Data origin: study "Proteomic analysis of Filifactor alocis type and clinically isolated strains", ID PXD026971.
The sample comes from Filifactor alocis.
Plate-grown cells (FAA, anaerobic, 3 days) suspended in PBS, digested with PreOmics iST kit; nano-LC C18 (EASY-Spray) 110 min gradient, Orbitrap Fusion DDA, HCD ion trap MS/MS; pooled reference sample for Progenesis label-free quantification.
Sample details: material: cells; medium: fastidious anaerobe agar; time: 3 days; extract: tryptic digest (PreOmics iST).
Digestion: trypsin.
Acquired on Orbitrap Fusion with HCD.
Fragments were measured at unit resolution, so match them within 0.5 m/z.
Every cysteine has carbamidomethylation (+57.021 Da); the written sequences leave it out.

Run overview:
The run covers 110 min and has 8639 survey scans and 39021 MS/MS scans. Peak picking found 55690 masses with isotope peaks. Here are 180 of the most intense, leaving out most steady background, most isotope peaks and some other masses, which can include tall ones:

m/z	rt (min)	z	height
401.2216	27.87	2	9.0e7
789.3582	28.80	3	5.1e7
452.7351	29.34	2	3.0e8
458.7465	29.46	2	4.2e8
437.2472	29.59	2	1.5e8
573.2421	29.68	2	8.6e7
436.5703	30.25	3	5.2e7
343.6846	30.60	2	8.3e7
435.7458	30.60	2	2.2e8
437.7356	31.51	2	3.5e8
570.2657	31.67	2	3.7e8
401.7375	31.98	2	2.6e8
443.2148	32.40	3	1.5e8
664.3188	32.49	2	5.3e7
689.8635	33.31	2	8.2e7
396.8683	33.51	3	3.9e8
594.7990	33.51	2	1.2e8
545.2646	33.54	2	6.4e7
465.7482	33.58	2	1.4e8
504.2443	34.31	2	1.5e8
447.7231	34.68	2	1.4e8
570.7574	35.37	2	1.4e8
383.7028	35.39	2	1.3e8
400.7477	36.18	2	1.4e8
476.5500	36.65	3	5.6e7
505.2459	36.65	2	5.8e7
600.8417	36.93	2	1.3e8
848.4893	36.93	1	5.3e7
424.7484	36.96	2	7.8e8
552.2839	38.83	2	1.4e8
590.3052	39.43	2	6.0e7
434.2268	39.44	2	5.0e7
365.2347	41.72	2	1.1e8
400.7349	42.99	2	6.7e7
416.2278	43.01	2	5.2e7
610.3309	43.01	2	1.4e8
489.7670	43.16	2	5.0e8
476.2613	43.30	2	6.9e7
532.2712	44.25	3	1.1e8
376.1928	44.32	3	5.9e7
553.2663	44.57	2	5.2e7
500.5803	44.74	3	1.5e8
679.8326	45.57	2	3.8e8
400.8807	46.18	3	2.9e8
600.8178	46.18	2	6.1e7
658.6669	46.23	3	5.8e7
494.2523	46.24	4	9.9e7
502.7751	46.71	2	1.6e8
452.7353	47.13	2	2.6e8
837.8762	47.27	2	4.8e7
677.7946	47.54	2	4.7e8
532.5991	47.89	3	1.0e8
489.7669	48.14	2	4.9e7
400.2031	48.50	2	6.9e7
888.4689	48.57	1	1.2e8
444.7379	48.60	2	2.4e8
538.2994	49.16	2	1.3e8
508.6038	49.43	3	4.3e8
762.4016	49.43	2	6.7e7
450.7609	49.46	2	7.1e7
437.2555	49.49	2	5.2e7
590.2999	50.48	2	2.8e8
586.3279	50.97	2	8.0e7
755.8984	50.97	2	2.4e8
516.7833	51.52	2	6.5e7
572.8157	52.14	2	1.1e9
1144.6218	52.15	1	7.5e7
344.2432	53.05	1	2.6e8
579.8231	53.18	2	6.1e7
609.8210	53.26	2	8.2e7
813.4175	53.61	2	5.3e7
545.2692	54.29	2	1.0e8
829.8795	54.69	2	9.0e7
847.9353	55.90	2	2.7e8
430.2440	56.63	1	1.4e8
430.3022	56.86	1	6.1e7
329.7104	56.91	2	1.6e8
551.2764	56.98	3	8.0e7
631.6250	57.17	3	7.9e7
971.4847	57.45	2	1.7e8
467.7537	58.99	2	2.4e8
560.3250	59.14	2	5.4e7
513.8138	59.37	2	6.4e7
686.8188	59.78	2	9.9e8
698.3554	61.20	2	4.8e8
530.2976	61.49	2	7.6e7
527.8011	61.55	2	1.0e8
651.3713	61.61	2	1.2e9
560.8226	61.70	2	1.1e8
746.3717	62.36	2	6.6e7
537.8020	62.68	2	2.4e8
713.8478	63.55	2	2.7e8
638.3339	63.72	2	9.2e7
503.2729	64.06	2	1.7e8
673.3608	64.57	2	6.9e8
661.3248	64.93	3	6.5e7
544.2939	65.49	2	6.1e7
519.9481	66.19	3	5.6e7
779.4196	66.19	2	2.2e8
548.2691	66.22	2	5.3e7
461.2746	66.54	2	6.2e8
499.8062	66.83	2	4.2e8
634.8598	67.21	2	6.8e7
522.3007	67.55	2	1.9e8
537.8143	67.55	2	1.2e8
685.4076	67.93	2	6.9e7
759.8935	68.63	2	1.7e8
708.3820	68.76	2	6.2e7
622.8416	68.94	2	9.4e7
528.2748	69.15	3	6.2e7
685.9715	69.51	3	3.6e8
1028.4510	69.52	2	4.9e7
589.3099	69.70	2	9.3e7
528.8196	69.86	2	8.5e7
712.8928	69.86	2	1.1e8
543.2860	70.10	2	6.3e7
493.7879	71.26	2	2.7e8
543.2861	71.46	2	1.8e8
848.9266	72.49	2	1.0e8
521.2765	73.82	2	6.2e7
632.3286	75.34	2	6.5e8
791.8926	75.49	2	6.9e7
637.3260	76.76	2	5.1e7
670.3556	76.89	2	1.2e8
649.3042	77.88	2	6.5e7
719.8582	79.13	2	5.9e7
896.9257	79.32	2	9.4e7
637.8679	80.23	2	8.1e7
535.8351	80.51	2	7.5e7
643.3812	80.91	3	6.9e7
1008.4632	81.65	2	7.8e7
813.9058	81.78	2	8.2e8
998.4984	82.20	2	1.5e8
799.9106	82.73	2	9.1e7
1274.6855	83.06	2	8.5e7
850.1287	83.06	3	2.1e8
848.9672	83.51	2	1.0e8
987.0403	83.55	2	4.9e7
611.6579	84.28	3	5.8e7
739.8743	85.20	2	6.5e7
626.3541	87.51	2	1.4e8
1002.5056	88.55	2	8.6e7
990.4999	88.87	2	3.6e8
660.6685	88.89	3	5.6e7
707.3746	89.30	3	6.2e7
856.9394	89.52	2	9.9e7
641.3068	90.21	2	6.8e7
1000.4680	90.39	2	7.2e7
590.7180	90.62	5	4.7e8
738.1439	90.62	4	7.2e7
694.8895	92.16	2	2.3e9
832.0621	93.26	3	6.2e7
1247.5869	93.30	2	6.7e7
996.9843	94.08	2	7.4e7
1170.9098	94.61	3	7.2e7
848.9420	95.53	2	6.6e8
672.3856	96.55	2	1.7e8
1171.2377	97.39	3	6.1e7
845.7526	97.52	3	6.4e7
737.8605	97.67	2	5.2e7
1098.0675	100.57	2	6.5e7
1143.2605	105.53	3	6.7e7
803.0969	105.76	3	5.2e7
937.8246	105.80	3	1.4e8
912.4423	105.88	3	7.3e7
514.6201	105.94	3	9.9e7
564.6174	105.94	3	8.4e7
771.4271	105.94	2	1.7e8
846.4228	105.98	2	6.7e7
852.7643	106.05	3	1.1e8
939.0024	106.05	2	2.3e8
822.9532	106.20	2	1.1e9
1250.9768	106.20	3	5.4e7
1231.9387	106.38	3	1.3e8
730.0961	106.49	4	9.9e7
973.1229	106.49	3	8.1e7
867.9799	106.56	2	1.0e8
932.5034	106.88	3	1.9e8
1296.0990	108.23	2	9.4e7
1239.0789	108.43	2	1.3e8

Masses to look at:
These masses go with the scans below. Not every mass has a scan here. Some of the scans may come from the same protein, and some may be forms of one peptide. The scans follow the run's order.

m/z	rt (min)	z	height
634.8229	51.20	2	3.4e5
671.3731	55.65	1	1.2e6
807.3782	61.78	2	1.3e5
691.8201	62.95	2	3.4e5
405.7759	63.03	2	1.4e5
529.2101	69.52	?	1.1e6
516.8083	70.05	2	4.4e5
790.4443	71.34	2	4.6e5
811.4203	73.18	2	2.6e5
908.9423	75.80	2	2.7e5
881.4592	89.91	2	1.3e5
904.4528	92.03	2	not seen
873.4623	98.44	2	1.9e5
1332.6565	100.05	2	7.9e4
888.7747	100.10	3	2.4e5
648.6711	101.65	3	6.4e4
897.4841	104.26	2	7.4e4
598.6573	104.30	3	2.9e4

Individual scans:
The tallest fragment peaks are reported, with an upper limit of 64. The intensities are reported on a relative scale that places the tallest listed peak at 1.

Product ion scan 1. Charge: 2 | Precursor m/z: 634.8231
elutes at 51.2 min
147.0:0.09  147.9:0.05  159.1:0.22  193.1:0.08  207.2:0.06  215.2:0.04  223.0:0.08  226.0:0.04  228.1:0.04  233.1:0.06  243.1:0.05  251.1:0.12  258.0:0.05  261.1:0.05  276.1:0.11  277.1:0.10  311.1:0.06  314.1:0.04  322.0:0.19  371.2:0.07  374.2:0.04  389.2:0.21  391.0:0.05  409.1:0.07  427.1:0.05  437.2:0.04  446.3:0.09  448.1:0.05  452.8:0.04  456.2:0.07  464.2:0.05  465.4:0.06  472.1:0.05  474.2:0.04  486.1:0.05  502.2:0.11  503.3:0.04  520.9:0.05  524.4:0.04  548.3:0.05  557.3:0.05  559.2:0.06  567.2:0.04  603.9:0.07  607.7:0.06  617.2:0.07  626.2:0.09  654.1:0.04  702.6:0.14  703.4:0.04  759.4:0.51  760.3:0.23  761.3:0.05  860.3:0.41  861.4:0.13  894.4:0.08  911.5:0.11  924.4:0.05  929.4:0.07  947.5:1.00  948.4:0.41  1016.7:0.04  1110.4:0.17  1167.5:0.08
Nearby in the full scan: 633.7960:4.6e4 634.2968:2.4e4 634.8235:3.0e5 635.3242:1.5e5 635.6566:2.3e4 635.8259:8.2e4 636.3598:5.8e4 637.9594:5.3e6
Leading candidate: TGYSTGAEILEK (prob. 99%)
Protein: DNA polymerase I (polA, D6GPI6)
Fragment annotation:
147.0:0.09[y(1)]  147.9:0.05[unassigned]  159.1:0.22[b(2)]  193.1:0.08[unassigned]  207.2:0.06[unassigned]  215.2:0.04[unassigned]  223.0:0.08[unassigned]  226.0:0.04[unassigned]  228.1:0.04[unassigned]  233.1:0.06[unassigned]  243.1:0.05[unassigned]  251.1:0.12[unassigned]  258.0:0.05[y(2)-18]  261.1:0.05[unassigned]  276.1:0.11[y(2)]  277.1:0.10[unassigned]  311.1:0.06[unassigned]  314.1:0.04[unassigned]  322.0:0.19[b(3)]  371.2:0.07[unassigned]  374.2:0.04[unassigned]  389.2:0.21[y(3)]  391.0:0.05[b(4)-18]  409.1:0.07[b(4)]  427.1:0.05[unassigned]  437.2:0.04[unassigned]  446.3:0.09[unassigned]  448.1:0.05[unassigned]  452.8:0.04[unassigned]  456.2:0.07[unassigned]  464.2:0.05[unassigned]  465.4:0.06[unassigned]  472.1:0.05[unassigned]  474.2:0.04[y(9)(2+)]  486.1:0.05[unassigned]  502.2:0.11[y(4)]  503.3:0.04[y(4) 13C]  520.9:0.05[unassigned]  524.4:0.04[unassigned]  548.3:0.05[unassigned]  557.3:0.05[unassigned]  559.2:0.06[unassigned]  567.2:0.04[b(6)]  603.9:0.07[unassigned]  607.7:0.06[unassigned]  617.2:0.07[unassigned]  626.2:0.09[unassigned]  654.1:0.04[unassigned]  702.6:0.14[unassigned]  703.4:0.04[unassigned]  759.4:0.51[y(7)]  760.3:0.23[y(7) 13C]  761.3:0.05[unassigned]  860.3:0.41[y(8)]  861.4:0.13[y(8) 13C]  894.4:0.08[unassigned]  911.5:0.11[unassigned]  924.4:0.05[unassigned]  929.4:0.07[y(9)-18]  947.5:1.00[y(9)]  948.4:0.41[y(9) 13C]  1016.7:0.04[unassigned]  1110.4:0.17[y(10)]  1167.5:0.08[y(11)]

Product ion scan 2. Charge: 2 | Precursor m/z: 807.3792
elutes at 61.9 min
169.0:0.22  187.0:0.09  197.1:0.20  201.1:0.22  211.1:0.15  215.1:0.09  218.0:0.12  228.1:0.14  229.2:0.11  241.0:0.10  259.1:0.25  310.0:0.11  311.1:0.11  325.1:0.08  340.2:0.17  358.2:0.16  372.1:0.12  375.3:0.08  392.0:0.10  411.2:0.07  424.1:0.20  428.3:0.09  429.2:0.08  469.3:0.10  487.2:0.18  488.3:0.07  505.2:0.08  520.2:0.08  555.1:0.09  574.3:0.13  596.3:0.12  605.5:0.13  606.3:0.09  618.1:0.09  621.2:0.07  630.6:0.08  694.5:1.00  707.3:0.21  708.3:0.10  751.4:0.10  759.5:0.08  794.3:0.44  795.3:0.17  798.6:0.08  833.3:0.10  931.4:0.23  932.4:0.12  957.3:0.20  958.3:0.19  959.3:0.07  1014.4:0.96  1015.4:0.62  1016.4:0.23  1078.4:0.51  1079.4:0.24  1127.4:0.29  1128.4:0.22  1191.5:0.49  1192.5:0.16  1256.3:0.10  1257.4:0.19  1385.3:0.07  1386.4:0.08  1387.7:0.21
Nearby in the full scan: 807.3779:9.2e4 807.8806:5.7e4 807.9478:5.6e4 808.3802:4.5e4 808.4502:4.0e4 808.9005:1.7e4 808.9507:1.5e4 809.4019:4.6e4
Leading candidate: EVEELGYSTTLCGR (prob. 99%)
Protein: DNA polymerase I (polA, D6GPI6)
Fragment annotation:
169.0:0.22[unassigned]  187.0:0.09[unassigned]  197.1:0.20[unassigned]  201.1:0.22[a(2)]  211.1:0.15[b(2)-18]  215.1:0.09[unassigned]  218.0:0.12[unassigned]  228.1:0.14[unassigned]  229.2:0.11[unassigned]  241.0:0.10[unassigned]  259.1:0.25[unassigned]  310.0:0.11[unassigned]  311.1:0.11[unassigned]  325.1:0.08[unassigned]  340.2:0.17[b(3)-18]  358.2:0.16[b(3)]  372.1:0.12[unassigned]  375.3:0.08[unassigned]  392.0:0.10[y(3)]  411.2:0.07[unassigned]  424.1:0.20[unassigned]  428.3:0.09[unassigned]  429.2:0.08[unassigned]  469.3:0.10[b(4)-18]  487.2:0.18[b(4) or y(4)-18]  488.3:0.07[unassigned]  505.2:0.08[y(4)]  520.2:0.08[unassigned]  555.1:0.09[unassigned]  574.3:0.13[unassigned]  596.3:0.12[unassigned]  605.5:0.13[unassigned]  606.3:0.09[unassigned]  618.1:0.09[unassigned]  621.2:0.07[unassigned]  630.6:0.08[unassigned]  694.5:1.00[unassigned]  707.3:0.21[y(6)]  708.3:0.10[y(6) 13C]  751.4:0.10[unassigned]  759.5:0.08[unassigned]  794.3:0.44[y(7)]  795.3:0.17[y(7) 13C]  798.6:0.08[precursor-18(2+)]  833.3:0.10[unassigned]  931.4:0.23[unassigned]  932.4:0.12[unassigned]  957.3:0.20[y(8)]  958.3:0.19[unassigned]  959.3:0.07[unassigned]  1014.4:0.96[y(9)]  1015.4:0.62[y(9) 13C]  1016.4:0.23[unassigned]  1078.4:0.51[unassigned]  1079.4:0.24[unassigned]  1127.4:0.29[y(10)]  1128.4:0.22[y(10) 13C]  1191.5:0.49[unassigned]  1192.5:0.16[unassigned]  1256.3:0.10[y(11)]  1257.4:0.19[unassigned]  1385.3:0.07[y(12)]  1386.4:0.08[y(12) 13C]  1387.7:0.21[unassigned]

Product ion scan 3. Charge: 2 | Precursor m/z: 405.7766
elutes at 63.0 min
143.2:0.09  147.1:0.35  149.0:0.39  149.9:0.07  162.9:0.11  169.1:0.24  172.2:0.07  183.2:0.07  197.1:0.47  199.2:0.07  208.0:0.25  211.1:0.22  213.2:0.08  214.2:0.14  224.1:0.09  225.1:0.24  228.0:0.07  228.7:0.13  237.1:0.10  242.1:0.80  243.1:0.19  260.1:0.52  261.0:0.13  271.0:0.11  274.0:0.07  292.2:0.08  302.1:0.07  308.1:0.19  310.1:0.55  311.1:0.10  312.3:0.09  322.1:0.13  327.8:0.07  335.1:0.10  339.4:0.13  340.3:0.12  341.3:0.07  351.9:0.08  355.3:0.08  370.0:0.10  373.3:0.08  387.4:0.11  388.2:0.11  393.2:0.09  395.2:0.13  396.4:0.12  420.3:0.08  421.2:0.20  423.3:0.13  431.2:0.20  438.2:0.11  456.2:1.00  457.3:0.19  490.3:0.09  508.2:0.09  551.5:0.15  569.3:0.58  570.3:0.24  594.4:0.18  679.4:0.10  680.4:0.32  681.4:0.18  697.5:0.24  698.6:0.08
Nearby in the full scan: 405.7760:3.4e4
Leading candidate: LQLPVIK (prob. 70%); else another sequence or form (prob. 30%)
Protein: DNA polymerase I (polA, D6GPI6), if the peptide is right
Fragment annotation:
143.2:0.09[unassigned]  147.1:0.35[y(1)]  149.0:0.39[unassigned]  149.9:0.07[unassigned]  162.9:0.11[unassigned]  169.1:0.24[unassigned]  172.2:0.07[unassigned]  183.2:0.07[unassigned]  197.1:0.47[unassigned]  199.2:0.07[unassigned]  208.0:0.25[unassigned]  211.1:0.22[unassigned]  213.2:0.08[unassigned]  214.2:0.14[a(2)]  224.1:0.09[b(2)-18]  225.1:0.24[b(2)-17]  228.0:0.07[unassigned]  228.7:0.13[y(4)(2+)]  237.1:0.10[unassigned]  242.1:0.80[b(2)]  243.1:0.19[unassigned]  260.1:0.52[y(2)]  261.0:0.13[unassigned]  271.0:0.11[unassigned]  274.0:0.07[unassigned]  292.2:0.08[unassigned]  302.1:0.07[unassigned]  308.1:0.19[unassigned]  310.1:0.55[unassigned]  311.1:0.10[unassigned]  312.3:0.09[unassigned]  322.1:0.13[unassigned]  327.8:0.07[unassigned]  335.1:0.10[unassigned]  339.4:0.13[unassigned]  340.3:0.12[unassigned]  341.3:0.07[unassigned]  351.9:0.08[unassigned]  355.3:0.08[b(3)]  370.0:0.10[unassigned]  373.3:0.08[unassigned]  387.4:0.11[unassigned]  388.2:0.11[unassigned]  393.2:0.09[unassigned]  395.2:0.13[unassigned]  396.4:0.12[unassigned]  420.3:0.08[unassigned]  421.2:0.20[unassigned]  423.3:0.13[unassigned]  431.2:0.20[unassigned]  438.2:0.11[unassigned]  456.2:1.00[y(4)]  457.3:0.19[y(4) 13C]  490.3:0.09[unassigned]  508.2:0.09[unassigned]  551.5:0.15[unassigned]  569.3:0.58[y(5)]  570.3:0.24[y(5) 13C]  594.4:0.18[unassigned]  679.4:0.10[unassigned]  680.4:0.32[unassigned]  681.4:0.18[unassigned]  697.5:0.24[y(6)]  698.6:0.08[y(6) 13C]

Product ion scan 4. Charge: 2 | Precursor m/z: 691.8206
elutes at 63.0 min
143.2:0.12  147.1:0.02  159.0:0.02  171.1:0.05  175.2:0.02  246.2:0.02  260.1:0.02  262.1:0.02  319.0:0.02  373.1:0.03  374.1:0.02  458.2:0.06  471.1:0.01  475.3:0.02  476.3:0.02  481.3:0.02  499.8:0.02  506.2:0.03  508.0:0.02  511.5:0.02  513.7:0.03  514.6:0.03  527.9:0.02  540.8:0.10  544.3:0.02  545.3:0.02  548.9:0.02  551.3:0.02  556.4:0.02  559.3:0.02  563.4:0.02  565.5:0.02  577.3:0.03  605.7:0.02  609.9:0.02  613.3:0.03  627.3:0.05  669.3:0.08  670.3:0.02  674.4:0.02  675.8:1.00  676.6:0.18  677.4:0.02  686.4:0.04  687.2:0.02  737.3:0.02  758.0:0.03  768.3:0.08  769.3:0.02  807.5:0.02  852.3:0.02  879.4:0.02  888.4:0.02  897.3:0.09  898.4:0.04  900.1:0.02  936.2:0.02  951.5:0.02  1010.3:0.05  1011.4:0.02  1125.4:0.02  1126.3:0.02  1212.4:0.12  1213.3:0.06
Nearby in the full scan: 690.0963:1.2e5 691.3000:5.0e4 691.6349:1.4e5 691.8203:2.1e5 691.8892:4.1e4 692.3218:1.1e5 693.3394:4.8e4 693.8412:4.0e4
Leading candidate: GISDLEVYDEDK (prob. 99%)
Protein: DNA polymerase I (polA, D6GPI6)
Fragment annotation:
143.2:0.12[a(2)]  147.1:0.02[y(1)]  159.0:0.02[unassigned]  171.1:0.05[b(2)]  175.2:0.02[unassigned]  246.2:0.02[unassigned]  260.1:0.02[unassigned]  262.1:0.02[y(2)]  319.0:0.02[unassigned]  373.1:0.03[unassigned]  374.1:0.02[unassigned]  458.2:0.06[a(5)]  471.1:0.01[unassigned]  475.3:0.02[unassigned]  476.3:0.02[unassigned]  481.3:0.02[unassigned]  499.8:0.02[unassigned]  506.2:0.03[y(4)]  508.0:0.02[unassigned]  511.5:0.02[unassigned]  513.7:0.03[unassigned]  514.6:0.03[unassigned]  527.9:0.02[unassigned]  540.8:0.10[unassigned]  544.3:0.02[unassigned]  545.3:0.02[unassigned]  548.9:0.02[unassigned]  551.3:0.02[unassigned]  556.4:0.02[unassigned]  559.3:0.02[unassigned]  563.4:0.02[y(9)(2+)]  565.5:0.02[unassigned]  577.3:0.03[unassigned]  605.7:0.02[unassigned]  609.9:0.02[unassigned]  613.3:0.03[unassigned]  627.3:0.05[unassigned]  669.3:0.08[y(5)]  670.3:0.02[y(5) 13C]  674.4:0.02[unassigned]  675.8:1.00[unassigned]  676.6:0.18[unassigned]  677.4:0.02[unassigned]  686.4:0.04[a(7)]  687.2:0.02[unassigned]  737.3:0.02[unassigned]  758.0:0.03[unassigned]  768.3:0.08[y(6)]  769.3:0.02[y(6) 13C]  807.5:0.02[unassigned]  852.3:0.02[unassigned]  879.4:0.02[unassigned]  888.4:0.02[unassigned]  897.3:0.09[y(7)]  898.4:0.04[y(7) 13C]  900.1:0.02[unassigned]  936.2:0.02[unassigned]  951.5:0.02[unassigned]  1010.3:0.05[y(8)]  1011.4:0.02[y(8) 13C]  1125.4:0.02[unassigned]  1126.3:0.02[unassigned]  1212.4:0.12[y(10)]  1213.3:0.06[y(10) 13C]

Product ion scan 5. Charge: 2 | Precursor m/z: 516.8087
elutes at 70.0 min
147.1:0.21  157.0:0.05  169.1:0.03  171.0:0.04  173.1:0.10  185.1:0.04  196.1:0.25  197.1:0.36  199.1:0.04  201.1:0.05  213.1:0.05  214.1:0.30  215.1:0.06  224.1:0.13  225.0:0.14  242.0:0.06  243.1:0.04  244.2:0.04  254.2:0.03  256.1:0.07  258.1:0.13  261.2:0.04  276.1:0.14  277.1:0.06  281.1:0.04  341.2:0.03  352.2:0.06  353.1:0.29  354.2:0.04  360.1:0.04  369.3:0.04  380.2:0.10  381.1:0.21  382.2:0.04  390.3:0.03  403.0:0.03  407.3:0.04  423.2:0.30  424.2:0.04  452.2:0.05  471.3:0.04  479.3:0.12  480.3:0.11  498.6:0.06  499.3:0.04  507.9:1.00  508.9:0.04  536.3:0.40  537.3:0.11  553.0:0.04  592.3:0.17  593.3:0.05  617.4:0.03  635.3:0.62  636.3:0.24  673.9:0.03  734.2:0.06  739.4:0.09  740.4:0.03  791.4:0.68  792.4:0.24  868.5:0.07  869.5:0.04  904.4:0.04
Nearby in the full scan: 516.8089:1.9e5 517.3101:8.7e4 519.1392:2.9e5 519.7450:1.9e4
Leading candidate: QLGVVLFEK (prob. 99%)
Protein: DNA polymerase I (polA, D6GPI6)
Fragment annotation:
147.1:0.21[y(1)]  157.0:0.05[unassigned]  169.1:0.03[unassigned]  171.0:0.04[unassigned]  173.1:0.10[unassigned]  185.1:0.04[unassigned]  196.1:0.25[unassigned]  197.1:0.36[unassigned]  199.1:0.04[unassigned]  201.1:0.05[unassigned]  213.1:0.05[unassigned]  214.1:0.30[a(2)]  215.1:0.06[unassigned]  224.1:0.13[b(2)-18]  225.0:0.14[b(2)-17]  242.0:0.06[b(2)]  243.1:0.04[unassigned]  244.2:0.04[unassigned]  254.2:0.03[unassigned]  256.1:0.07[unassigned]  258.1:0.13[y(2)-18]  261.2:0.04[unassigned]  276.1:0.14[y(2)]  277.1:0.06[unassigned]  281.1:0.04[b(3)-18]  341.2:0.03[unassigned]  352.2:0.06[unassigned]  353.1:0.29[unassigned]  354.2:0.04[unassigned]  360.1:0.04[unassigned]  369.3:0.04[unassigned]  380.2:0.10[b(4)-18]  381.1:0.21[b(4)-17]  382.2:0.04[b(4)-17 13C]  390.3:0.03[unassigned]  403.0:0.03[unassigned]  407.3:0.04[unassigned]  423.2:0.30[y(3)]  424.2:0.04[y(3) 13C]  452.2:0.05[unassigned]  471.3:0.04[unassigned]  479.3:0.12[b(5)-18]  480.3:0.11[unassigned]  498.6:0.06[unassigned]  499.3:0.04[unassigned]  507.9:1.00[precursor-18(2+)]  508.9:0.04[unassigned]  536.3:0.40[y(4)]  537.3:0.11[y(4) 13C]  553.0:0.04[unassigned]  592.3:0.17[b(6)-18]  593.3:0.05[unassigned]  617.4:0.03[y(5)-18]  635.3:0.62[y(5)]  636.3:0.24[y(5) 13C]  673.9:0.03[unassigned]  734.2:0.06[unassigned]  739.4:0.09[b(7)-18]  740.4:0.03[unassigned]  791.4:0.68[y(7)]  792.4:0.24[y(7) 13C]  868.5:0.07[b(8)-18]  869.5:0.04[unassigned]  904.4:0.04[unassigned]

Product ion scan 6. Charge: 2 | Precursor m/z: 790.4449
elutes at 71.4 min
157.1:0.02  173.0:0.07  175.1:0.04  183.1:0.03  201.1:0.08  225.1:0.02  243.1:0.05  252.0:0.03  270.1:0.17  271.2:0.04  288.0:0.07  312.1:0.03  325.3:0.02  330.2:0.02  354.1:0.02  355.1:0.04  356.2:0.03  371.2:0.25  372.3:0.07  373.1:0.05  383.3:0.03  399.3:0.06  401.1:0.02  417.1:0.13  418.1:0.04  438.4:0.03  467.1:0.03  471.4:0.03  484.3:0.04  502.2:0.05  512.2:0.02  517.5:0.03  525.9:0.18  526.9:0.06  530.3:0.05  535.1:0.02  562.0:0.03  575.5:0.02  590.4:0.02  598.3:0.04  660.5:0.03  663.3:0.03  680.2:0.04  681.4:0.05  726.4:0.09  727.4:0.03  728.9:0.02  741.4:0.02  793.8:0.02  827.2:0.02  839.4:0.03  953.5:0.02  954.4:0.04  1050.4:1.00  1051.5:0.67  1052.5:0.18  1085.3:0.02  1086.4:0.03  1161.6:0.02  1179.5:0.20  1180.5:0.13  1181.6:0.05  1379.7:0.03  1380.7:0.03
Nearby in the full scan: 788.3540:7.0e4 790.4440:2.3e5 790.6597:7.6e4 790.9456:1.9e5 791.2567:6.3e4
Leading candidate: ISSLEPNLQNIPVR (prob. 99%)
Protein: DNA polymerase I (polA, D6GPI6)
Fragment annotation:
157.1:0.02[y(1)-18]  173.0:0.07[a(2)]  175.1:0.04[y(1)]  183.1:0.03[b(2)-18]  201.1:0.08[b(2)]  225.1:0.02[unassigned]  243.1:0.05[unassigned]  252.0:0.03[unassigned]  270.1:0.17[b(3)-18]  271.2:0.04[unassigned]  288.0:0.07[b(3)]  312.1:0.03[unassigned]  325.3:0.02[unassigned]  330.2:0.02[unassigned]  354.1:0.02[y(3)-17]  355.1:0.04[unassigned]  356.2:0.03[unassigned]  371.2:0.25[y(3)]  372.3:0.07[y(3) 13C]  373.1:0.05[unassigned]  383.3:0.03[b(4)-18]  399.3:0.06[unassigned]  401.1:0.02[b(4)]  417.1:0.13[unassigned]  418.1:0.04[unassigned]  438.4:0.03[unassigned]  467.1:0.03[unassigned]  471.4:0.03[unassigned]  484.3:0.04[y(4)]  502.2:0.05[a(5)]  512.2:0.02[b(5)-18]  517.5:0.03[unassigned]  525.9:0.18[y(9)(2+)]  526.9:0.06[unassigned]  530.3:0.05[b(5)]  535.1:0.02[unassigned]  562.0:0.03[unassigned]  575.5:0.02[unassigned]  590.4:0.02[y(10)(2+)]  598.3:0.04[y(5)]  660.5:0.03[unassigned]  663.3:0.03[unassigned]  680.2:0.04[unassigned]  681.4:0.05[unassigned]  726.4:0.09[y(6)]  727.4:0.03[y(6) 13C]  728.9:0.02[unassigned]  741.4:0.02[b(7)]  793.8:0.02[unassigned]  827.2:0.02[unassigned]  839.4:0.03[y(7)]  953.5:0.02[y(8)]  954.4:0.04[unassigned]  1050.4:1.00[y(9)]  1051.5:0.67[y(9) 13C]  1052.5:0.18[unassigned]  1085.3:0.02[unassigned]  1086.4:0.03[unassigned]  1161.6:0.02[y(10)-18]  1179.5:0.20[y(10)]  1180.5:0.13[y(10) 13C]  1181.6:0.05[unassigned]  1379.7:0.03[y(12)]  1380.7:0.03[y(12) 13C]

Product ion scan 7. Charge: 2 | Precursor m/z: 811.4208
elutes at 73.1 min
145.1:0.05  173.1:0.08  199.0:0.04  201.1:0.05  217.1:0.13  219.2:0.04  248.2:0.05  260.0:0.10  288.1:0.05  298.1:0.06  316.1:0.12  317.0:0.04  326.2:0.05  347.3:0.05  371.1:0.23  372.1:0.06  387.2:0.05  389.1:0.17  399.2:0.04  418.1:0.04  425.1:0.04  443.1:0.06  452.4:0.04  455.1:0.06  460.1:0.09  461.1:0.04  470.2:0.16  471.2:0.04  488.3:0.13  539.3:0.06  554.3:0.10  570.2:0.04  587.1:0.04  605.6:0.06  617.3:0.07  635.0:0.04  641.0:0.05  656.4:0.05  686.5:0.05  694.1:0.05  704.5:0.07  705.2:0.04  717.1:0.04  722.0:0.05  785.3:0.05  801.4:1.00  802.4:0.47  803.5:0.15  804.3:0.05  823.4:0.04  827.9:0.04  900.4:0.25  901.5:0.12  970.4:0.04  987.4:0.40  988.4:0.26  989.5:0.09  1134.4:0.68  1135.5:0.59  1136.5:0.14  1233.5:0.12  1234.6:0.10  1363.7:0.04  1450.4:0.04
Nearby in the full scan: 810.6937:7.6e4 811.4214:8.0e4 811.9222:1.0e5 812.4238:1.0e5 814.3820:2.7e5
Leading candidate: TASEVFSVPVEEVTK (prob. 99%)
Protein: DNA polymerase I (polA, D6GPI6)
Fragment annotation:
145.1:0.05[a(2)]  173.1:0.08[b(2)]  199.0:0.04[unassigned]  201.1:0.05[unassigned]  217.1:0.13[unassigned]  219.2:0.04[unassigned]  248.2:0.05[y(2)]  260.0:0.10[b(3)]  288.1:0.05[unassigned]  298.1:0.06[unassigned]  316.1:0.12[unassigned]  317.0:0.04[unassigned]  326.2:0.05[unassigned]  347.3:0.05[y(3)]  371.1:0.23[b(4)-18]  372.1:0.06[b(4)-18 13C]  387.2:0.05[unassigned]  389.1:0.17[b(4)]  399.2:0.04[unassigned]  418.1:0.04[unassigned]  425.1:0.04[unassigned]  443.1:0.06[unassigned]  452.4:0.04[unassigned]  455.1:0.06[unassigned]  460.1:0.09[a(5)]  461.1:0.04[unassigned]  470.2:0.16[b(5)-18]  471.2:0.04[b(5)-18 13C]  488.3:0.13[b(5)]  539.3:0.06[unassigned]  554.3:0.10[unassigned]  570.2:0.04[unassigned]  587.1:0.04[unassigned]  605.6:0.06[unassigned]  617.3:0.07[unassigned]  635.0:0.04[unassigned]  641.0:0.05[unassigned]  656.4:0.05[unassigned]  686.5:0.05[unassigned]  694.1:0.05[unassigned]  704.5:0.07[y(6)]  705.2:0.04[unassigned]  717.1:0.04[unassigned]  722.0:0.05[unassigned]  785.3:0.05[unassigned]  801.4:1.00[y(7)]  802.4:0.47[unassigned]  803.5:0.15[unassigned]  804.3:0.05[unassigned]  823.4:0.04[unassigned]  827.9:0.04[unassigned]  900.4:0.25[y(8)]  901.5:0.12[y(8) 13C]  970.4:0.04[y(9)-17]  987.4:0.40[y(9)]  988.4:0.26[y(9) 13C]  989.5:0.09[unassigned]  1134.4:0.68[y(10)]  1135.5:0.59[y(10) 13C]  1136.5:0.14[unassigned]  1233.5:0.12[y(11)]  1234.6:0.10[y(11) 13C]  1363.7:0.04[unassigned]  1450.4:0.04[unassigned]

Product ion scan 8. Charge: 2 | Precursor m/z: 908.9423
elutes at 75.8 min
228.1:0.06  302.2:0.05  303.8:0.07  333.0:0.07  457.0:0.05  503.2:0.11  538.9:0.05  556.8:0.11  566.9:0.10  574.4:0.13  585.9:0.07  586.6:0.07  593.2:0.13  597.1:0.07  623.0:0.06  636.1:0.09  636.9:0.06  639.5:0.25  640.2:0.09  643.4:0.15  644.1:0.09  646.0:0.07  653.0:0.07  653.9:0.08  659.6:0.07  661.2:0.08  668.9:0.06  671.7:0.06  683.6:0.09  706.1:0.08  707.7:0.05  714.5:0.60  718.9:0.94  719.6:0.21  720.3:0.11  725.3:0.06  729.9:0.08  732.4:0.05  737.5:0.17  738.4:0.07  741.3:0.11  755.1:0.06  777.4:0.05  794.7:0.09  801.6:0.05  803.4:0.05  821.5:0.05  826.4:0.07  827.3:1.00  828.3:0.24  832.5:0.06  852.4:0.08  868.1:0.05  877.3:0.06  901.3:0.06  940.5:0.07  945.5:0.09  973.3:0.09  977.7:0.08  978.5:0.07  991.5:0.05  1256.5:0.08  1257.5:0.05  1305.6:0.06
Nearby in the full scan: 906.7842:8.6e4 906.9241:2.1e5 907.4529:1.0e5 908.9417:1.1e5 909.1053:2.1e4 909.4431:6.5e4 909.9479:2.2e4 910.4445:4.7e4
Leading candidate: GLMGDSSDNIPGVAGIGEK (prob. 90%)
Protein: DNA polymerase I (polA, D6GPI6)
Fragment annotation:
228.1:0.06[unassigned]  302.2:0.05[b(3)]  303.8:0.07[unassigned]  333.0:0.07[y(3)]  457.0:0.05[unassigned]  503.2:0.11[y(5)]  538.9:0.05[unassigned]  556.8:0.11[unassigned]  566.9:0.10[unassigned]  574.4:0.13[y(6)]  585.9:0.07[unassigned]  586.6:0.07[unassigned]  593.2:0.13[unassigned]  597.1:0.07[unassigned]  623.0:0.06[unassigned]  636.1:0.09[unassigned]  636.9:0.06[unassigned]  639.5:0.25[unassigned]  640.2:0.09[unassigned]  643.4:0.15[unassigned]  644.1:0.09[unassigned]  646.0:0.07[unassigned]  653.0:0.07[unassigned]  653.9:0.08[unassigned]  659.6:0.07[unassigned]  661.2:0.08[unassigned]  668.9:0.06[unassigned]  671.7:0.06[unassigned]  683.6:0.09[unassigned]  706.1:0.08[unassigned]  707.7:0.05[unassigned]  714.5:0.60[unassigned]  718.9:0.94[unassigned]  719.6:0.21[unassigned]  720.3:0.11[unassigned]  725.3:0.06[unassigned]  729.9:0.08[y(15)(2+)]  732.4:0.05[unassigned]  737.5:0.17[unassigned]  738.4:0.07[unassigned]  741.3:0.11[unassigned]  755.1:0.06[unassigned]  777.4:0.05[unassigned]  794.7:0.09[unassigned]  801.6:0.05[unassigned]  803.4:0.05[unassigned]  821.5:0.05[unassigned]  826.4:0.07[unassigned]  827.3:1.00[y(9)]  828.3:0.24[y(9) 13C]  832.5:0.06[unassigned]  852.4:0.08[unassigned]  868.1:0.05[unassigned]  877.3:0.06[b(9)]  901.3:0.06[unassigned]  940.5:0.07[y(10)]  945.5:0.09[unassigned]  973.3:0.09[b(10)-17]  977.7:0.08[unassigned]  978.5:0.07[unassigned]  991.5:0.05[unassigned]  1256.5:0.08[y(13)]  1257.5:0.05[y(13) 13C]  1305.6:0.06[unassigned]

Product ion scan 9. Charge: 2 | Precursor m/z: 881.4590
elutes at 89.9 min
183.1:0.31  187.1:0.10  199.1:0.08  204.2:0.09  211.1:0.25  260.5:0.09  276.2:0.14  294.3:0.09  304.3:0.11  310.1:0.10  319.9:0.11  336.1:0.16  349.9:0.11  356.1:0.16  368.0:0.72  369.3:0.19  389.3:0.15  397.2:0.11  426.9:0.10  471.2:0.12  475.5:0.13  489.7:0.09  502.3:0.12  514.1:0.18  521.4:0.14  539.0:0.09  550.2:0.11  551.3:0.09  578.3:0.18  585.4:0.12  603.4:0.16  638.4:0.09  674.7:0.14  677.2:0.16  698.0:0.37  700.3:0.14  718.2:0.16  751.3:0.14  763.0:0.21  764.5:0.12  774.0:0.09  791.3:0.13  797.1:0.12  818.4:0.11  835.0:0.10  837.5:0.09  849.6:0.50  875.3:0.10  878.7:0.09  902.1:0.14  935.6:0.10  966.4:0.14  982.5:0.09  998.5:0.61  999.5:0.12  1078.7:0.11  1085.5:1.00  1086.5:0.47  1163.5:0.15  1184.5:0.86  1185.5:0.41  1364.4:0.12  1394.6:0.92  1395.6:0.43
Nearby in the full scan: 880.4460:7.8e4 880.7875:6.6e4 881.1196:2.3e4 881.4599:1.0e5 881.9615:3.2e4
Leading candidate: YGM(+15.99)PIVSPNLEDLLGK (prob. 90%)
Protein: DNA polymerase I (polA, D6GPI6)
Fragment annotation:
183.1:0.31[unassigned]  187.1:0.10[unassigned]  199.1:0.08[unassigned]  204.2:0.09[y(2)]  211.1:0.25[unassigned]  260.5:0.09[unassigned]  276.2:0.14[unassigned]  294.3:0.09[unassigned]  304.3:0.11[unassigned]  310.1:0.10[unassigned]  319.9:0.11[unassigned]  336.1:0.16[unassigned]  349.9:0.11[b(3)-18]  356.1:0.16[unassigned]  368.0:0.72[b(3)]  369.3:0.19[unassigned]  389.3:0.15[unassigned]  397.2:0.11[unassigned]  426.9:0.10[unassigned]  471.2:0.12[unassigned]  475.5:0.13[unassigned]  489.7:0.09[unassigned]  502.3:0.12[unassigned]  514.1:0.18[unassigned]  521.4:0.14[unassigned]  539.0:0.09[unassigned]  550.2:0.11[a(5)]  551.3:0.09[unassigned]  578.3:0.18[b(5)]  585.4:0.12[unassigned]  603.4:0.16[unassigned]  638.4:0.09[unassigned]  674.7:0.14[unassigned]  677.2:0.16[b(6)]  698.0:0.37[y(13)(2+)]  700.3:0.14[unassigned]  718.2:0.16[unassigned]  751.3:0.14[unassigned]  763.0:0.21[unassigned]  764.5:0.12[unassigned]  774.0:0.09[unassigned]  791.3:0.13[unassigned]  797.1:0.12[unassigned]  818.4:0.11[unassigned]  835.0:0.10[unassigned]  837.5:0.09[unassigned]  849.6:0.50[unassigned]  875.3:0.10[unassigned]  878.7:0.09[unassigned]  902.1:0.14[unassigned]  935.6:0.10[unassigned]  966.4:0.14[unassigned]  982.5:0.09[unassigned]  998.5:0.61[y(9)]  999.5:0.12[y(9) 13C]  1078.7:0.11[unassigned]  1085.5:1.00[y(10)]  1086.5:0.47[y(10) 13C]  1163.5:0.15[unassigned]  1184.5:0.86[y(11)]  1185.5:0.41[y(11) 13C]  1364.4:0.12[unassigned]  1394.6:0.92[y(13)]  1395.6:0.43[y(13) 13C]

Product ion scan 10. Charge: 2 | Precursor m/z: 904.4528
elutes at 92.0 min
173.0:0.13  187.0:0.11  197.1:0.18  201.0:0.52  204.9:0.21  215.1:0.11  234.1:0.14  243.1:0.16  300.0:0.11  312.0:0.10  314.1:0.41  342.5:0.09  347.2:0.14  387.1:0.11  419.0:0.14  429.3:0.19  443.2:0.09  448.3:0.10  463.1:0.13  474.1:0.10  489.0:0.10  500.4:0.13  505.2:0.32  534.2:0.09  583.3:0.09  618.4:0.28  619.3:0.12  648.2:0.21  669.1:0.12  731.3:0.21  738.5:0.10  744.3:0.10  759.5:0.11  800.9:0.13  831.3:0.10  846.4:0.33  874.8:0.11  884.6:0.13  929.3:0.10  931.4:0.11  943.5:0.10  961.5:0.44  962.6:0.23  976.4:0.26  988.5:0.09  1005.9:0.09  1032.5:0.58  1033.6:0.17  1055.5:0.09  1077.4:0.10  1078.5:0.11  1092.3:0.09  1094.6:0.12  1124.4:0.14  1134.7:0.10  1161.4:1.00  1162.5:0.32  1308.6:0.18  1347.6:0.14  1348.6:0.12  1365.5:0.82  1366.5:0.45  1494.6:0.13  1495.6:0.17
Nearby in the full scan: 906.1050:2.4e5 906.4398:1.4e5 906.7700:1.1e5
Leading candidate: AEIEGFEADDIIGTLSK (prob. 99%)
Protein: DNA polymerase I (polA, D6GPI6)
Fragment annotation:
173.0:0.13[a(2)]  187.0:0.11[unassigned]  197.1:0.18[unassigned]  201.0:0.52[b(2)]  204.9:0.21[unassigned]  215.1:0.11[unassigned]  234.1:0.14[y(2)]  243.1:0.16[unassigned]  300.0:0.11[unassigned]  312.0:0.10[unassigned]  314.1:0.41[b(3)]  342.5:0.09[unassigned]  347.2:0.14[y(3)]  387.1:0.11[unassigned]  419.0:0.14[unassigned]  429.3:0.19[unassigned]  443.2:0.09[b(4)]  448.3:0.10[y(4)]  463.1:0.13[unassigned]  474.1:0.10[unassigned]  489.0:0.10[unassigned]  500.4:0.13[unassigned]  505.2:0.32[y(5)]  534.2:0.09[unassigned]  583.3:0.09[unassigned]  618.4:0.28[y(6)]  619.3:0.12[y(6) 13C]  648.2:0.21[unassigned]  669.1:0.12[unassigned]  731.3:0.21[y(7)]  738.5:0.10[unassigned]  744.3:0.10[unassigned]  759.5:0.11[unassigned]  800.9:0.13[unassigned]  831.3:0.10[unassigned]  846.4:0.33[y(8)]  874.8:0.11[unassigned]  884.6:0.13[unassigned]  929.3:0.10[unassigned]  931.4:0.11[unassigned]  943.5:0.10[unassigned]  961.5:0.44[y(9)]  962.6:0.23[y(9) 13C]  976.4:0.26[unassigned]  988.5:0.09[unassigned]  1005.9:0.09[unassigned]  1032.5:0.58[y(10)]  1033.6:0.17[y(10) 13C]  1055.5:0.09[unassigned]  1077.4:0.10[b(10)]  1078.5:0.11[unassigned]  1092.3:0.09[unassigned]  1094.6:0.12[unassigned]  1124.4:0.14[unassigned]  1134.7:0.10[unassigned]  1161.4:1.00[y(11)]  1162.5:0.32[y(11) 13C]  1308.6:0.18[y(12)]  1347.6:0.14[y(13)-18]  1348.6:0.12[unassigned]  1365.5:0.82[y(13)]  1366.5:0.45[y(13) 13C]  1494.6:0.13[y(14)]  1495.6:0.17[unassigned]

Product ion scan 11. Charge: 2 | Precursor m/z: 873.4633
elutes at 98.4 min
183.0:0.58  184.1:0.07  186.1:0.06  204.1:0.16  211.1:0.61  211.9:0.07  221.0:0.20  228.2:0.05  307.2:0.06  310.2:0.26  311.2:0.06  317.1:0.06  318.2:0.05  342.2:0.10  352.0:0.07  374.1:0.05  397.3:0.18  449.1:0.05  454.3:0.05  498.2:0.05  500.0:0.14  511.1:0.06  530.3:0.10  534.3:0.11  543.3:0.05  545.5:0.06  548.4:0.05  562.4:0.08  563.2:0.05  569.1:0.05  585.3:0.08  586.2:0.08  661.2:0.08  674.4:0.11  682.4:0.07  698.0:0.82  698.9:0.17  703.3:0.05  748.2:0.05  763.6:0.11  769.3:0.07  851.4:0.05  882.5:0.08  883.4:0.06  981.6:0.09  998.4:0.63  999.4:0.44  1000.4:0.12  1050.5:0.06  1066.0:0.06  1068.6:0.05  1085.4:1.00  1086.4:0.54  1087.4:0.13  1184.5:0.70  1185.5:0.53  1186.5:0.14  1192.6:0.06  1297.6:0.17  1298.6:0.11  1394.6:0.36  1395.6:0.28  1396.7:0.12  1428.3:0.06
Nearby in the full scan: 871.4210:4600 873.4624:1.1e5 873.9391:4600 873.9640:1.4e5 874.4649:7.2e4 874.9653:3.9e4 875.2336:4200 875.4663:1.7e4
Compared with scan 9, this peptide measures about 15.99 Da lighter. Shared peaks include that scan's y(2), y(9), y(10), y(11), y(13) and y(13)(2+). Moved by the same mass: scan 9's b(3) to 352.0, b(5) to 562.4, b(6) to 661.2.
Leading candidate: YGMPIVSPNLEDLLGK (prob. 99%)
Protein: DNA polymerase I (polA, D6GPI6)
Fragment annotation:
183.0:0.58[unassigned]  184.1:0.07[unassigned]  186.1:0.06[y(2)-18]  204.1:0.16[y(2)]  211.1:0.61[unassigned]  211.9:0.07[unassigned]  221.0:0.20[b(2)]  228.2:0.05[unassigned]  307.2:0.06[unassigned]  310.2:0.26[unassigned]  311.2:0.06[unassigned]  317.1:0.06[y(3)]  318.2:0.05[unassigned]  342.2:0.10[unassigned]  352.0:0.07[b(3)]  374.1:0.05[unassigned]  397.3:0.18[unassigned]  449.1:0.05[b(4)]  454.3:0.05[unassigned]  498.2:0.05[unassigned]  500.0:0.14[y(9)(2+)]  511.1:0.06[unassigned]  530.3:0.10[unassigned]  534.3:0.11[a(5) or y(10)-18(2+)]  543.3:0.05[y(10)(2+)]  545.5:0.06[y(5)]  548.4:0.05[unassigned]  562.4:0.08[b(5)]  563.2:0.05[unassigned]  569.1:0.05[unassigned]  585.3:0.08[unassigned]  586.2:0.08[unassigned]  661.2:0.08[b(6)]  674.4:0.11[y(6)]  682.4:0.07[unassigned]  698.0:0.82[y(13)(2+)]  698.9:0.17[unassigned]  703.3:0.05[unassigned]  748.2:0.05[b(7)]  763.6:0.11[y(14)(2+)]  769.3:0.07[y(7)-18]  851.4:0.05[unassigned]  882.5:0.08[unassigned]  883.4:0.06[unassigned]  981.6:0.09[unassigned]  998.4:0.63[y(9)]  999.4:0.44[y(9) 13C]  1000.4:0.12[unassigned]  1050.5:0.06[unassigned]  1066.0:0.06[unassigned]  1068.6:0.05[unassigned]  1085.4:1.00[y(10)]  1086.4:0.54[y(10) 13C]  1087.4:0.13[unassigned]  1184.5:0.70[y(11)]  1185.5:0.53[y(11) 13C]  1186.5:0.14[unassigned]  1192.6:0.06[unassigned]  1297.6:0.17[y(12)]  1298.6:0.11[unassigned]  1394.6:0.36[y(13)]  1395.6:0.28[y(13) 13C]  1396.7:0.12[unassigned]  1428.3:0.06[unassigned]

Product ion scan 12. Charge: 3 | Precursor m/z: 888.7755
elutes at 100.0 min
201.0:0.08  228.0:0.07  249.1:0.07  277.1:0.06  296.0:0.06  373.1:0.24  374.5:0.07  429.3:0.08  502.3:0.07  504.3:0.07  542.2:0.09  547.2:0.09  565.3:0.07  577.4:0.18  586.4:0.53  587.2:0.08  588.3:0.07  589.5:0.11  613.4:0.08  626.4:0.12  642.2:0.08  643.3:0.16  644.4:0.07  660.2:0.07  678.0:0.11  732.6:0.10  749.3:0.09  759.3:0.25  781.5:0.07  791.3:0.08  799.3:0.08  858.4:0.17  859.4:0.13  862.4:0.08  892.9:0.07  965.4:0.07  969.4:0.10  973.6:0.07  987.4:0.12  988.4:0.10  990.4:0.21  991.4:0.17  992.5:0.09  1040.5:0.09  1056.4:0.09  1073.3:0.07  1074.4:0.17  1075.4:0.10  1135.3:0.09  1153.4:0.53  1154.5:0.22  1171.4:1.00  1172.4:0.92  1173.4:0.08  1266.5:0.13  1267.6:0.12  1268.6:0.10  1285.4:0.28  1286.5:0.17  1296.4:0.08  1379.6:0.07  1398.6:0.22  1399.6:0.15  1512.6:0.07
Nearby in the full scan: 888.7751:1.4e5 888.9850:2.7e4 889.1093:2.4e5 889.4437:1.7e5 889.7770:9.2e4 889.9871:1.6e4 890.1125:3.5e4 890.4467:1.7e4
Leading candidate: ISFDSQLAQYILNPSEVEQEPEK (prob. 99%)
Protein: DNA polymerase I (polA, D6GPI6)
Fragment annotation:
201.0:0.08[b(2)]  228.0:0.07[unassigned]  249.1:0.07[unassigned]  277.1:0.06[unassigned]  296.0:0.06[unassigned]  373.1:0.24[y(3)]  374.5:0.07[unassigned]  429.3:0.08[unassigned]  502.3:0.07[y(4)]  504.3:0.07[unassigned]  542.2:0.09[unassigned]  547.2:0.09[unassigned]  565.3:0.07[unassigned]  577.4:0.18[b(10)(2+) or y(10)-18(2+)]  586.4:0.53[y(10)(2+)]  587.2:0.08[unassigned]  588.3:0.07[unassigned]  589.5:0.11[unassigned]  613.4:0.08[unassigned]  626.4:0.12[unassigned]  642.2:0.08[unassigned]  643.3:0.16[y(11)(2+)]  644.4:0.07[unassigned]  660.2:0.07[b(6)-18]  678.0:0.11[unassigned]  732.6:0.10[unassigned]  749.3:0.09[unassigned]  759.3:0.25[y(6)]  781.5:0.07[unassigned]  791.3:0.08[b(7)]  799.3:0.08[unassigned]  858.4:0.17[y(7)]  859.4:0.13[unassigned]  862.4:0.08[b(8)]  892.9:0.07[y(15)-18(2+)]  965.4:0.07[unassigned]  969.4:0.10[y(8)-18]  973.6:0.07[unassigned]  987.4:0.12[y(8)]  988.4:0.10[unassigned]  990.4:0.21[b(9)]  991.4:0.17[unassigned]  992.5:0.09[unassigned]  1040.5:0.09[unassigned]  1056.4:0.09[y(9)-18]  1073.3:0.07[unassigned]  1074.4:0.17[y(9)]  1075.4:0.10[y(9) 13C]  1135.3:0.09[unassigned]  1153.4:0.53[b(10)]  1154.5:0.22[unassigned]  1171.4:1.00[y(10)]  1172.4:0.92[y(10) 13C]  1173.4:0.08[unassigned]  1266.5:0.13[b(11)]  1267.6:0.12[b(11) 13C]  1268.6:0.10[unassigned]  1285.4:0.28[y(11)]  1286.5:0.17[y(11) 13C]  1296.4:0.08[unassigned]  1379.6:0.07[b(12)]  1398.6:0.22[y(12)]  1399.6:0.15[y(12) 13C]  1512.6:0.07[unassigned]

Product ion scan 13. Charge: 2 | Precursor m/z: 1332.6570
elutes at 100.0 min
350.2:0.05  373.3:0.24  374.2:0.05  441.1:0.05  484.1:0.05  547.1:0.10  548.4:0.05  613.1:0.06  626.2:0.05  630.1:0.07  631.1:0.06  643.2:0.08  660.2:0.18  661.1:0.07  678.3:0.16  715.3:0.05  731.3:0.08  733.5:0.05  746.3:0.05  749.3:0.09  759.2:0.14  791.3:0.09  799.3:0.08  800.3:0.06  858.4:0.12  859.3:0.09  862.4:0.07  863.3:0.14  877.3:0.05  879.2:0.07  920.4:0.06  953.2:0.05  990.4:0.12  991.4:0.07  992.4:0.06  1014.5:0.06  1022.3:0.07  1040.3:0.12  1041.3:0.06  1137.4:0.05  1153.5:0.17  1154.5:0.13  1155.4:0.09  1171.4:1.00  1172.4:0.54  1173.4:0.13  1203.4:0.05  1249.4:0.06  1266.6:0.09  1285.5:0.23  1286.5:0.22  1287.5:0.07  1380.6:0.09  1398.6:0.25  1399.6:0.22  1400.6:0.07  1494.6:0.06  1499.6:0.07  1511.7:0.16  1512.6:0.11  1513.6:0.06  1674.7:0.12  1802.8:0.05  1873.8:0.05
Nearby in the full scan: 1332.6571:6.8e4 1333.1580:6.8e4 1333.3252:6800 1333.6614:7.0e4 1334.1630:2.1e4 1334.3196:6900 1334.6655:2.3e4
The same neutral mass as scan 12, in a different charge state and at about the same time. Shared peaks include that scan's b(11), y(3), y(6), y(7), y(10), y(11), y(11)(2+) and y(12).
Leading candidate: ISFDSQLAQYILNPSEVEQEPEK (prob. 99%)
Protein: DNA polymerase I (polA, D6GPI6)
Fragment annotation:
350.2:0.05[unassigned]  373.3:0.24[y(3)]  374.2:0.05[y(3) 13C]  441.1:0.05[unassigned]  484.1:0.05[y(4)-18]  547.1:0.10[unassigned]  548.4:0.05[unassigned]  613.1:0.06[y(5)-17]  626.2:0.05[unassigned]  630.1:0.07[y(5)]  631.1:0.06[unassigned]  643.2:0.08[y(11)(2+)]  660.2:0.18[b(6)-18]  661.1:0.07[unassigned]  678.3:0.16[b(6)]  715.3:0.05[unassigned]  731.3:0.08[unassigned]  733.5:0.05[unassigned]  746.3:0.05[unassigned]  749.3:0.09[unassigned]  759.2:0.14[y(6)]  791.3:0.09[b(7)]  799.3:0.08[unassigned]  800.3:0.06[unassigned]  858.4:0.12[y(7)]  859.3:0.09[unassigned]  862.4:0.07[b(8)]  863.3:0.14[unassigned]  877.3:0.05[unassigned]  879.2:0.07[unassigned]  920.4:0.06[unassigned]  953.2:0.05[unassigned]  990.4:0.12[b(9)]  991.4:0.07[b(9) 13C]  992.4:0.06[unassigned]  1014.5:0.06[unassigned]  1022.3:0.07[unassigned]  1040.3:0.12[unassigned]  1041.3:0.06[unassigned]  1137.4:0.05[unassigned]  1153.5:0.17[b(10)]  1154.5:0.13[b(10) 13C]  1155.4:0.09[unassigned]  1171.4:1.00[y(10)]  1172.4:0.54[y(10) 13C]  1173.4:0.13[unassigned]  1203.4:0.05[unassigned]  1249.4:0.06[unassigned]  1266.6:0.09[b(11)]  1285.5:0.23[y(11)]  1286.5:0.22[y(11) 13C]  1287.5:0.07[unassigned]  1380.6:0.09[y(12)-18]  1398.6:0.25[y(12)]  1399.6:0.22[y(12) 13C]  1400.6:0.07[unassigned]  1494.6:0.06[y(13)-17]  1499.6:0.07[unassigned]  1511.7:0.16[y(13)]  1512.6:0.11[y(13) 13C]  1513.6:0.06[unassigned]  1674.7:0.12[y(14)]  1802.8:0.05[y(15)]  1873.8:0.05[y(16)]

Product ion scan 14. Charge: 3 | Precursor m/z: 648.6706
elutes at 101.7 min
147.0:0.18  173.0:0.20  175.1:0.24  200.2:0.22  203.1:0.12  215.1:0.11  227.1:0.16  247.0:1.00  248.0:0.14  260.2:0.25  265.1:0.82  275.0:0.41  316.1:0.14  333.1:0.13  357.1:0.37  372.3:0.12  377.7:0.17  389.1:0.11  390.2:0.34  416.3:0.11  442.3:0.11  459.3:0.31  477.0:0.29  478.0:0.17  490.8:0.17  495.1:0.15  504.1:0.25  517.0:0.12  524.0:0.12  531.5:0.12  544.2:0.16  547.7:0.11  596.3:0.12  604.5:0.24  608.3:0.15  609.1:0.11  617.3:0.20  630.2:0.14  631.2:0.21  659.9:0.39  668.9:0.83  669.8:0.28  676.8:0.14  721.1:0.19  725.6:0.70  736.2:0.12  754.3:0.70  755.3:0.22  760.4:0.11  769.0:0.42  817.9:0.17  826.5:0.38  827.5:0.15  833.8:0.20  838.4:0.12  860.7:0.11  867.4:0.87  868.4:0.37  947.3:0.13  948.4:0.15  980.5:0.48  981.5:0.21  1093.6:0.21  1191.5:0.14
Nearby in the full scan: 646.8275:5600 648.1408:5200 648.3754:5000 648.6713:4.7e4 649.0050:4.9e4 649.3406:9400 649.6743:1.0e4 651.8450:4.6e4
Leading candidate: EYDSIENLILHIDELK (prob. 99%)
Protein: DNA polymerase I (polA, D6GPI6)
Fragment annotation:
147.0:0.18[y(1)]  173.0:0.20[unassigned]  175.1:0.24[unassigned]  200.2:0.22[unassigned]  203.1:0.12[unassigned]  215.1:0.11[unassigned]  227.1:0.16[unassigned]  247.0:1.00[unassigned]  248.0:0.14[unassigned]  260.2:0.25[y(2)]  265.1:0.82[a(2)]  275.0:0.41[b(2)-18]  316.1:0.14[unassigned]  333.1:0.13[unassigned]  357.1:0.37[unassigned]  372.3:0.12[unassigned]  377.7:0.17[y(6)(2+)]  389.1:0.11[y(3)]  390.2:0.34[unassigned]  416.3:0.11[unassigned]  442.3:0.11[unassigned]  459.3:0.31[unassigned]  477.0:0.29[unassigned]  478.0:0.17[unassigned]  490.8:0.17[y(8)(2+)]  495.1:0.15[b(4)]  504.1:0.25[y(4)]  517.0:0.12[unassigned]  524.0:0.12[unassigned]  531.5:0.12[unassigned]  544.2:0.16[unassigned]  547.7:0.11[unassigned]  596.3:0.12[unassigned]  604.5:0.24[y(10)(2+)]  608.3:0.15[b(5)]  609.1:0.11[unassigned]  617.3:0.20[y(5)]  630.2:0.14[unassigned]  631.2:0.21[unassigned]  659.9:0.39[y(11)-18(2+)]  668.9:0.83[y(11)(2+)]  669.8:0.28[unassigned]  676.8:0.14[unassigned]  721.1:0.19[b(12)(2+)]  725.6:0.70[y(12)(2+)]  736.2:0.12[unassigned]  754.3:0.70[y(6)]  755.3:0.22[y(6) 13C]  760.4:0.11[unassigned]  769.0:0.42[y(13)(2+)]  817.9:0.17[unassigned]  826.5:0.38[y(14)(2+)]  827.5:0.15[unassigned]  833.8:0.20[b(14)-18(2+)]  838.4:0.12[unassigned]  860.7:0.11[unassigned]  867.4:0.87[y(7)]  868.4:0.37[y(7) 13C]  947.3:0.13[unassigned]  948.4:0.15[unassigned]  980.5:0.48[y(8)]  981.5:0.21[y(8) 13C]  1093.6:0.21[y(9)]  1191.5:0.14[unassigned]

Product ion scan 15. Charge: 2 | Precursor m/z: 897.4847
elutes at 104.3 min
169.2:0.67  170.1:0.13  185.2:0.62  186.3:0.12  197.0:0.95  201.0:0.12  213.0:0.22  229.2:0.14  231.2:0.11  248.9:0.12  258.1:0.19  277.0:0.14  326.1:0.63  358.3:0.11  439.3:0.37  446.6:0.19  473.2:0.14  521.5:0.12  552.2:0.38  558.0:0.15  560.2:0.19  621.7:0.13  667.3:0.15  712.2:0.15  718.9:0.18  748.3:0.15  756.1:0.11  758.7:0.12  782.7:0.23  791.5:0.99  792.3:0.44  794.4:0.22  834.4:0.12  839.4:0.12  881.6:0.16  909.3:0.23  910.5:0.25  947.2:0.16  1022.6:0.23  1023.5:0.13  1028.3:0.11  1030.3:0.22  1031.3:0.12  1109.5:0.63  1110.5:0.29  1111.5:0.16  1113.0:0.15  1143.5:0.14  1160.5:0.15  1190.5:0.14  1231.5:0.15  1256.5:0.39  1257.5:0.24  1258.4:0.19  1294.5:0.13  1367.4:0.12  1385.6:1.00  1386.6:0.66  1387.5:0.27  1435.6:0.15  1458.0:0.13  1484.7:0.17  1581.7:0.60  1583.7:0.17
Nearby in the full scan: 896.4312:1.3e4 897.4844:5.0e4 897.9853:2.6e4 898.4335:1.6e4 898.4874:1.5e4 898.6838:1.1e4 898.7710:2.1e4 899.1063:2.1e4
Leading candidate: VIPVEFSLDELLYEK (prob. 99%)
Protein: DNA polymerase I (polA, D6GPI6)
Fragment annotation:
169.2:0.67[unassigned]  170.1:0.13[unassigned]  185.2:0.62[a(2)]  186.3:0.12[unassigned]  197.0:0.95[unassigned]  201.0:0.12[unassigned]  213.0:0.22[b(2)]  229.2:0.14[unassigned]  231.2:0.11[unassigned]  248.9:0.12[unassigned]  258.1:0.19[y(2)-18]  277.0:0.14[unassigned]  326.1:0.63[unassigned]  358.3:0.11[unassigned]  439.3:0.37[y(3)]  446.6:0.19[unassigned]  473.2:0.14[unassigned]  521.5:0.12[unassigned]  552.2:0.38[y(4)]  558.0:0.15[unassigned]  560.2:0.19[unassigned]  621.7:0.13[unassigned]  667.3:0.15[b(6)-18]  712.2:0.15[unassigned]  718.9:0.18[unassigned]  748.3:0.15[unassigned]  756.1:0.11[unassigned]  758.7:0.12[unassigned]  782.7:0.23[unassigned]  791.5:0.99[y(13)(2+)]  792.3:0.44[unassigned]  794.4:0.22[y(6)]  834.4:0.12[unassigned]  839.4:0.12[unassigned]  881.6:0.16[unassigned]  909.3:0.23[y(7)]  910.5:0.25[unassigned]  947.2:0.16[unassigned]  1022.6:0.23[y(8)]  1023.5:0.13[y(8) 13C]  1028.3:0.11[unassigned]  1030.3:0.22[unassigned]  1031.3:0.12[unassigned]  1109.5:0.63[y(9)]  1110.5:0.29[y(9) 13C]  1111.5:0.16[unassigned]  1113.0:0.15[unassigned]  1143.5:0.14[unassigned]  1160.5:0.15[unassigned]  1190.5:0.14[unassigned]  1231.5:0.15[unassigned]  1256.5:0.39[y(10)]  1257.5:0.24[y(10) 13C]  1258.4:0.19[unassigned]  1294.5:0.13[unassigned]  1367.4:0.12[unassigned]  1385.6:1.00[y(11)]  1386.6:0.66[y(11) 13C]  1387.5:0.27[unassigned]  1435.6:0.15[unassigned]  1458.0:0.13[unassigned]  1484.7:0.17[y(12)]  1581.7:0.60[y(13)]  1583.7:0.17[unassigned]

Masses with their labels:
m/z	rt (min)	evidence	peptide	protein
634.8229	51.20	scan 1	TGYSTGAEILEK	polA
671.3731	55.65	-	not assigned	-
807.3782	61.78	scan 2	EVEELGYSTTLCGR	polA
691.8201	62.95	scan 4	GISDLEVYDEDK	polA
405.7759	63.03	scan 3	LQLPVIK (uncertain)	polA, if the peptide is right
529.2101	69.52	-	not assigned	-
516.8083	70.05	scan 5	QLGVVLFEK	polA
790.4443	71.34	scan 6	ISSLEPNLQNIPVR	polA
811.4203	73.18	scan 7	TASEVFSVPVEEVTK	polA
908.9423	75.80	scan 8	GLMGDSSDNIPGVAGIGEK	polA
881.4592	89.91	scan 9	YGM(+15.99)PIVSPNLEDLLGK	polA
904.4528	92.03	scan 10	AEIEGFEADDIIGTLSK	polA
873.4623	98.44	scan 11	YGMPIVSPNLEDLLGK	polA
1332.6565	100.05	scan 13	ISFDSQLAQYILNPSEVEQEPEK	polA
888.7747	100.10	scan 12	ISFDSQLAQYILNPSEVEQEPEK	polA
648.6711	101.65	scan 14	EYDSIENLILHIDELK	polA
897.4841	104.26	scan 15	VIPVEFSLDELLYEK	polA
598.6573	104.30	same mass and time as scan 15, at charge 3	VIPVEFSLDELLYEK	polA

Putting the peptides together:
- Scans 1, 2, 4, 5, 6, 7, 8, 9, 10, 11, 12, 13, 14 and 15: 12 peptides of DNA polymerase I (polA, D6GPI6). These scans cover residues 102-118, 152-163, 180-198, 206-221, 247-261, 383-405, 410-425, 530-538, 549-560, 613-626, 681-695 and 752-765 of its 872 residues. Scan 3 may belong here too.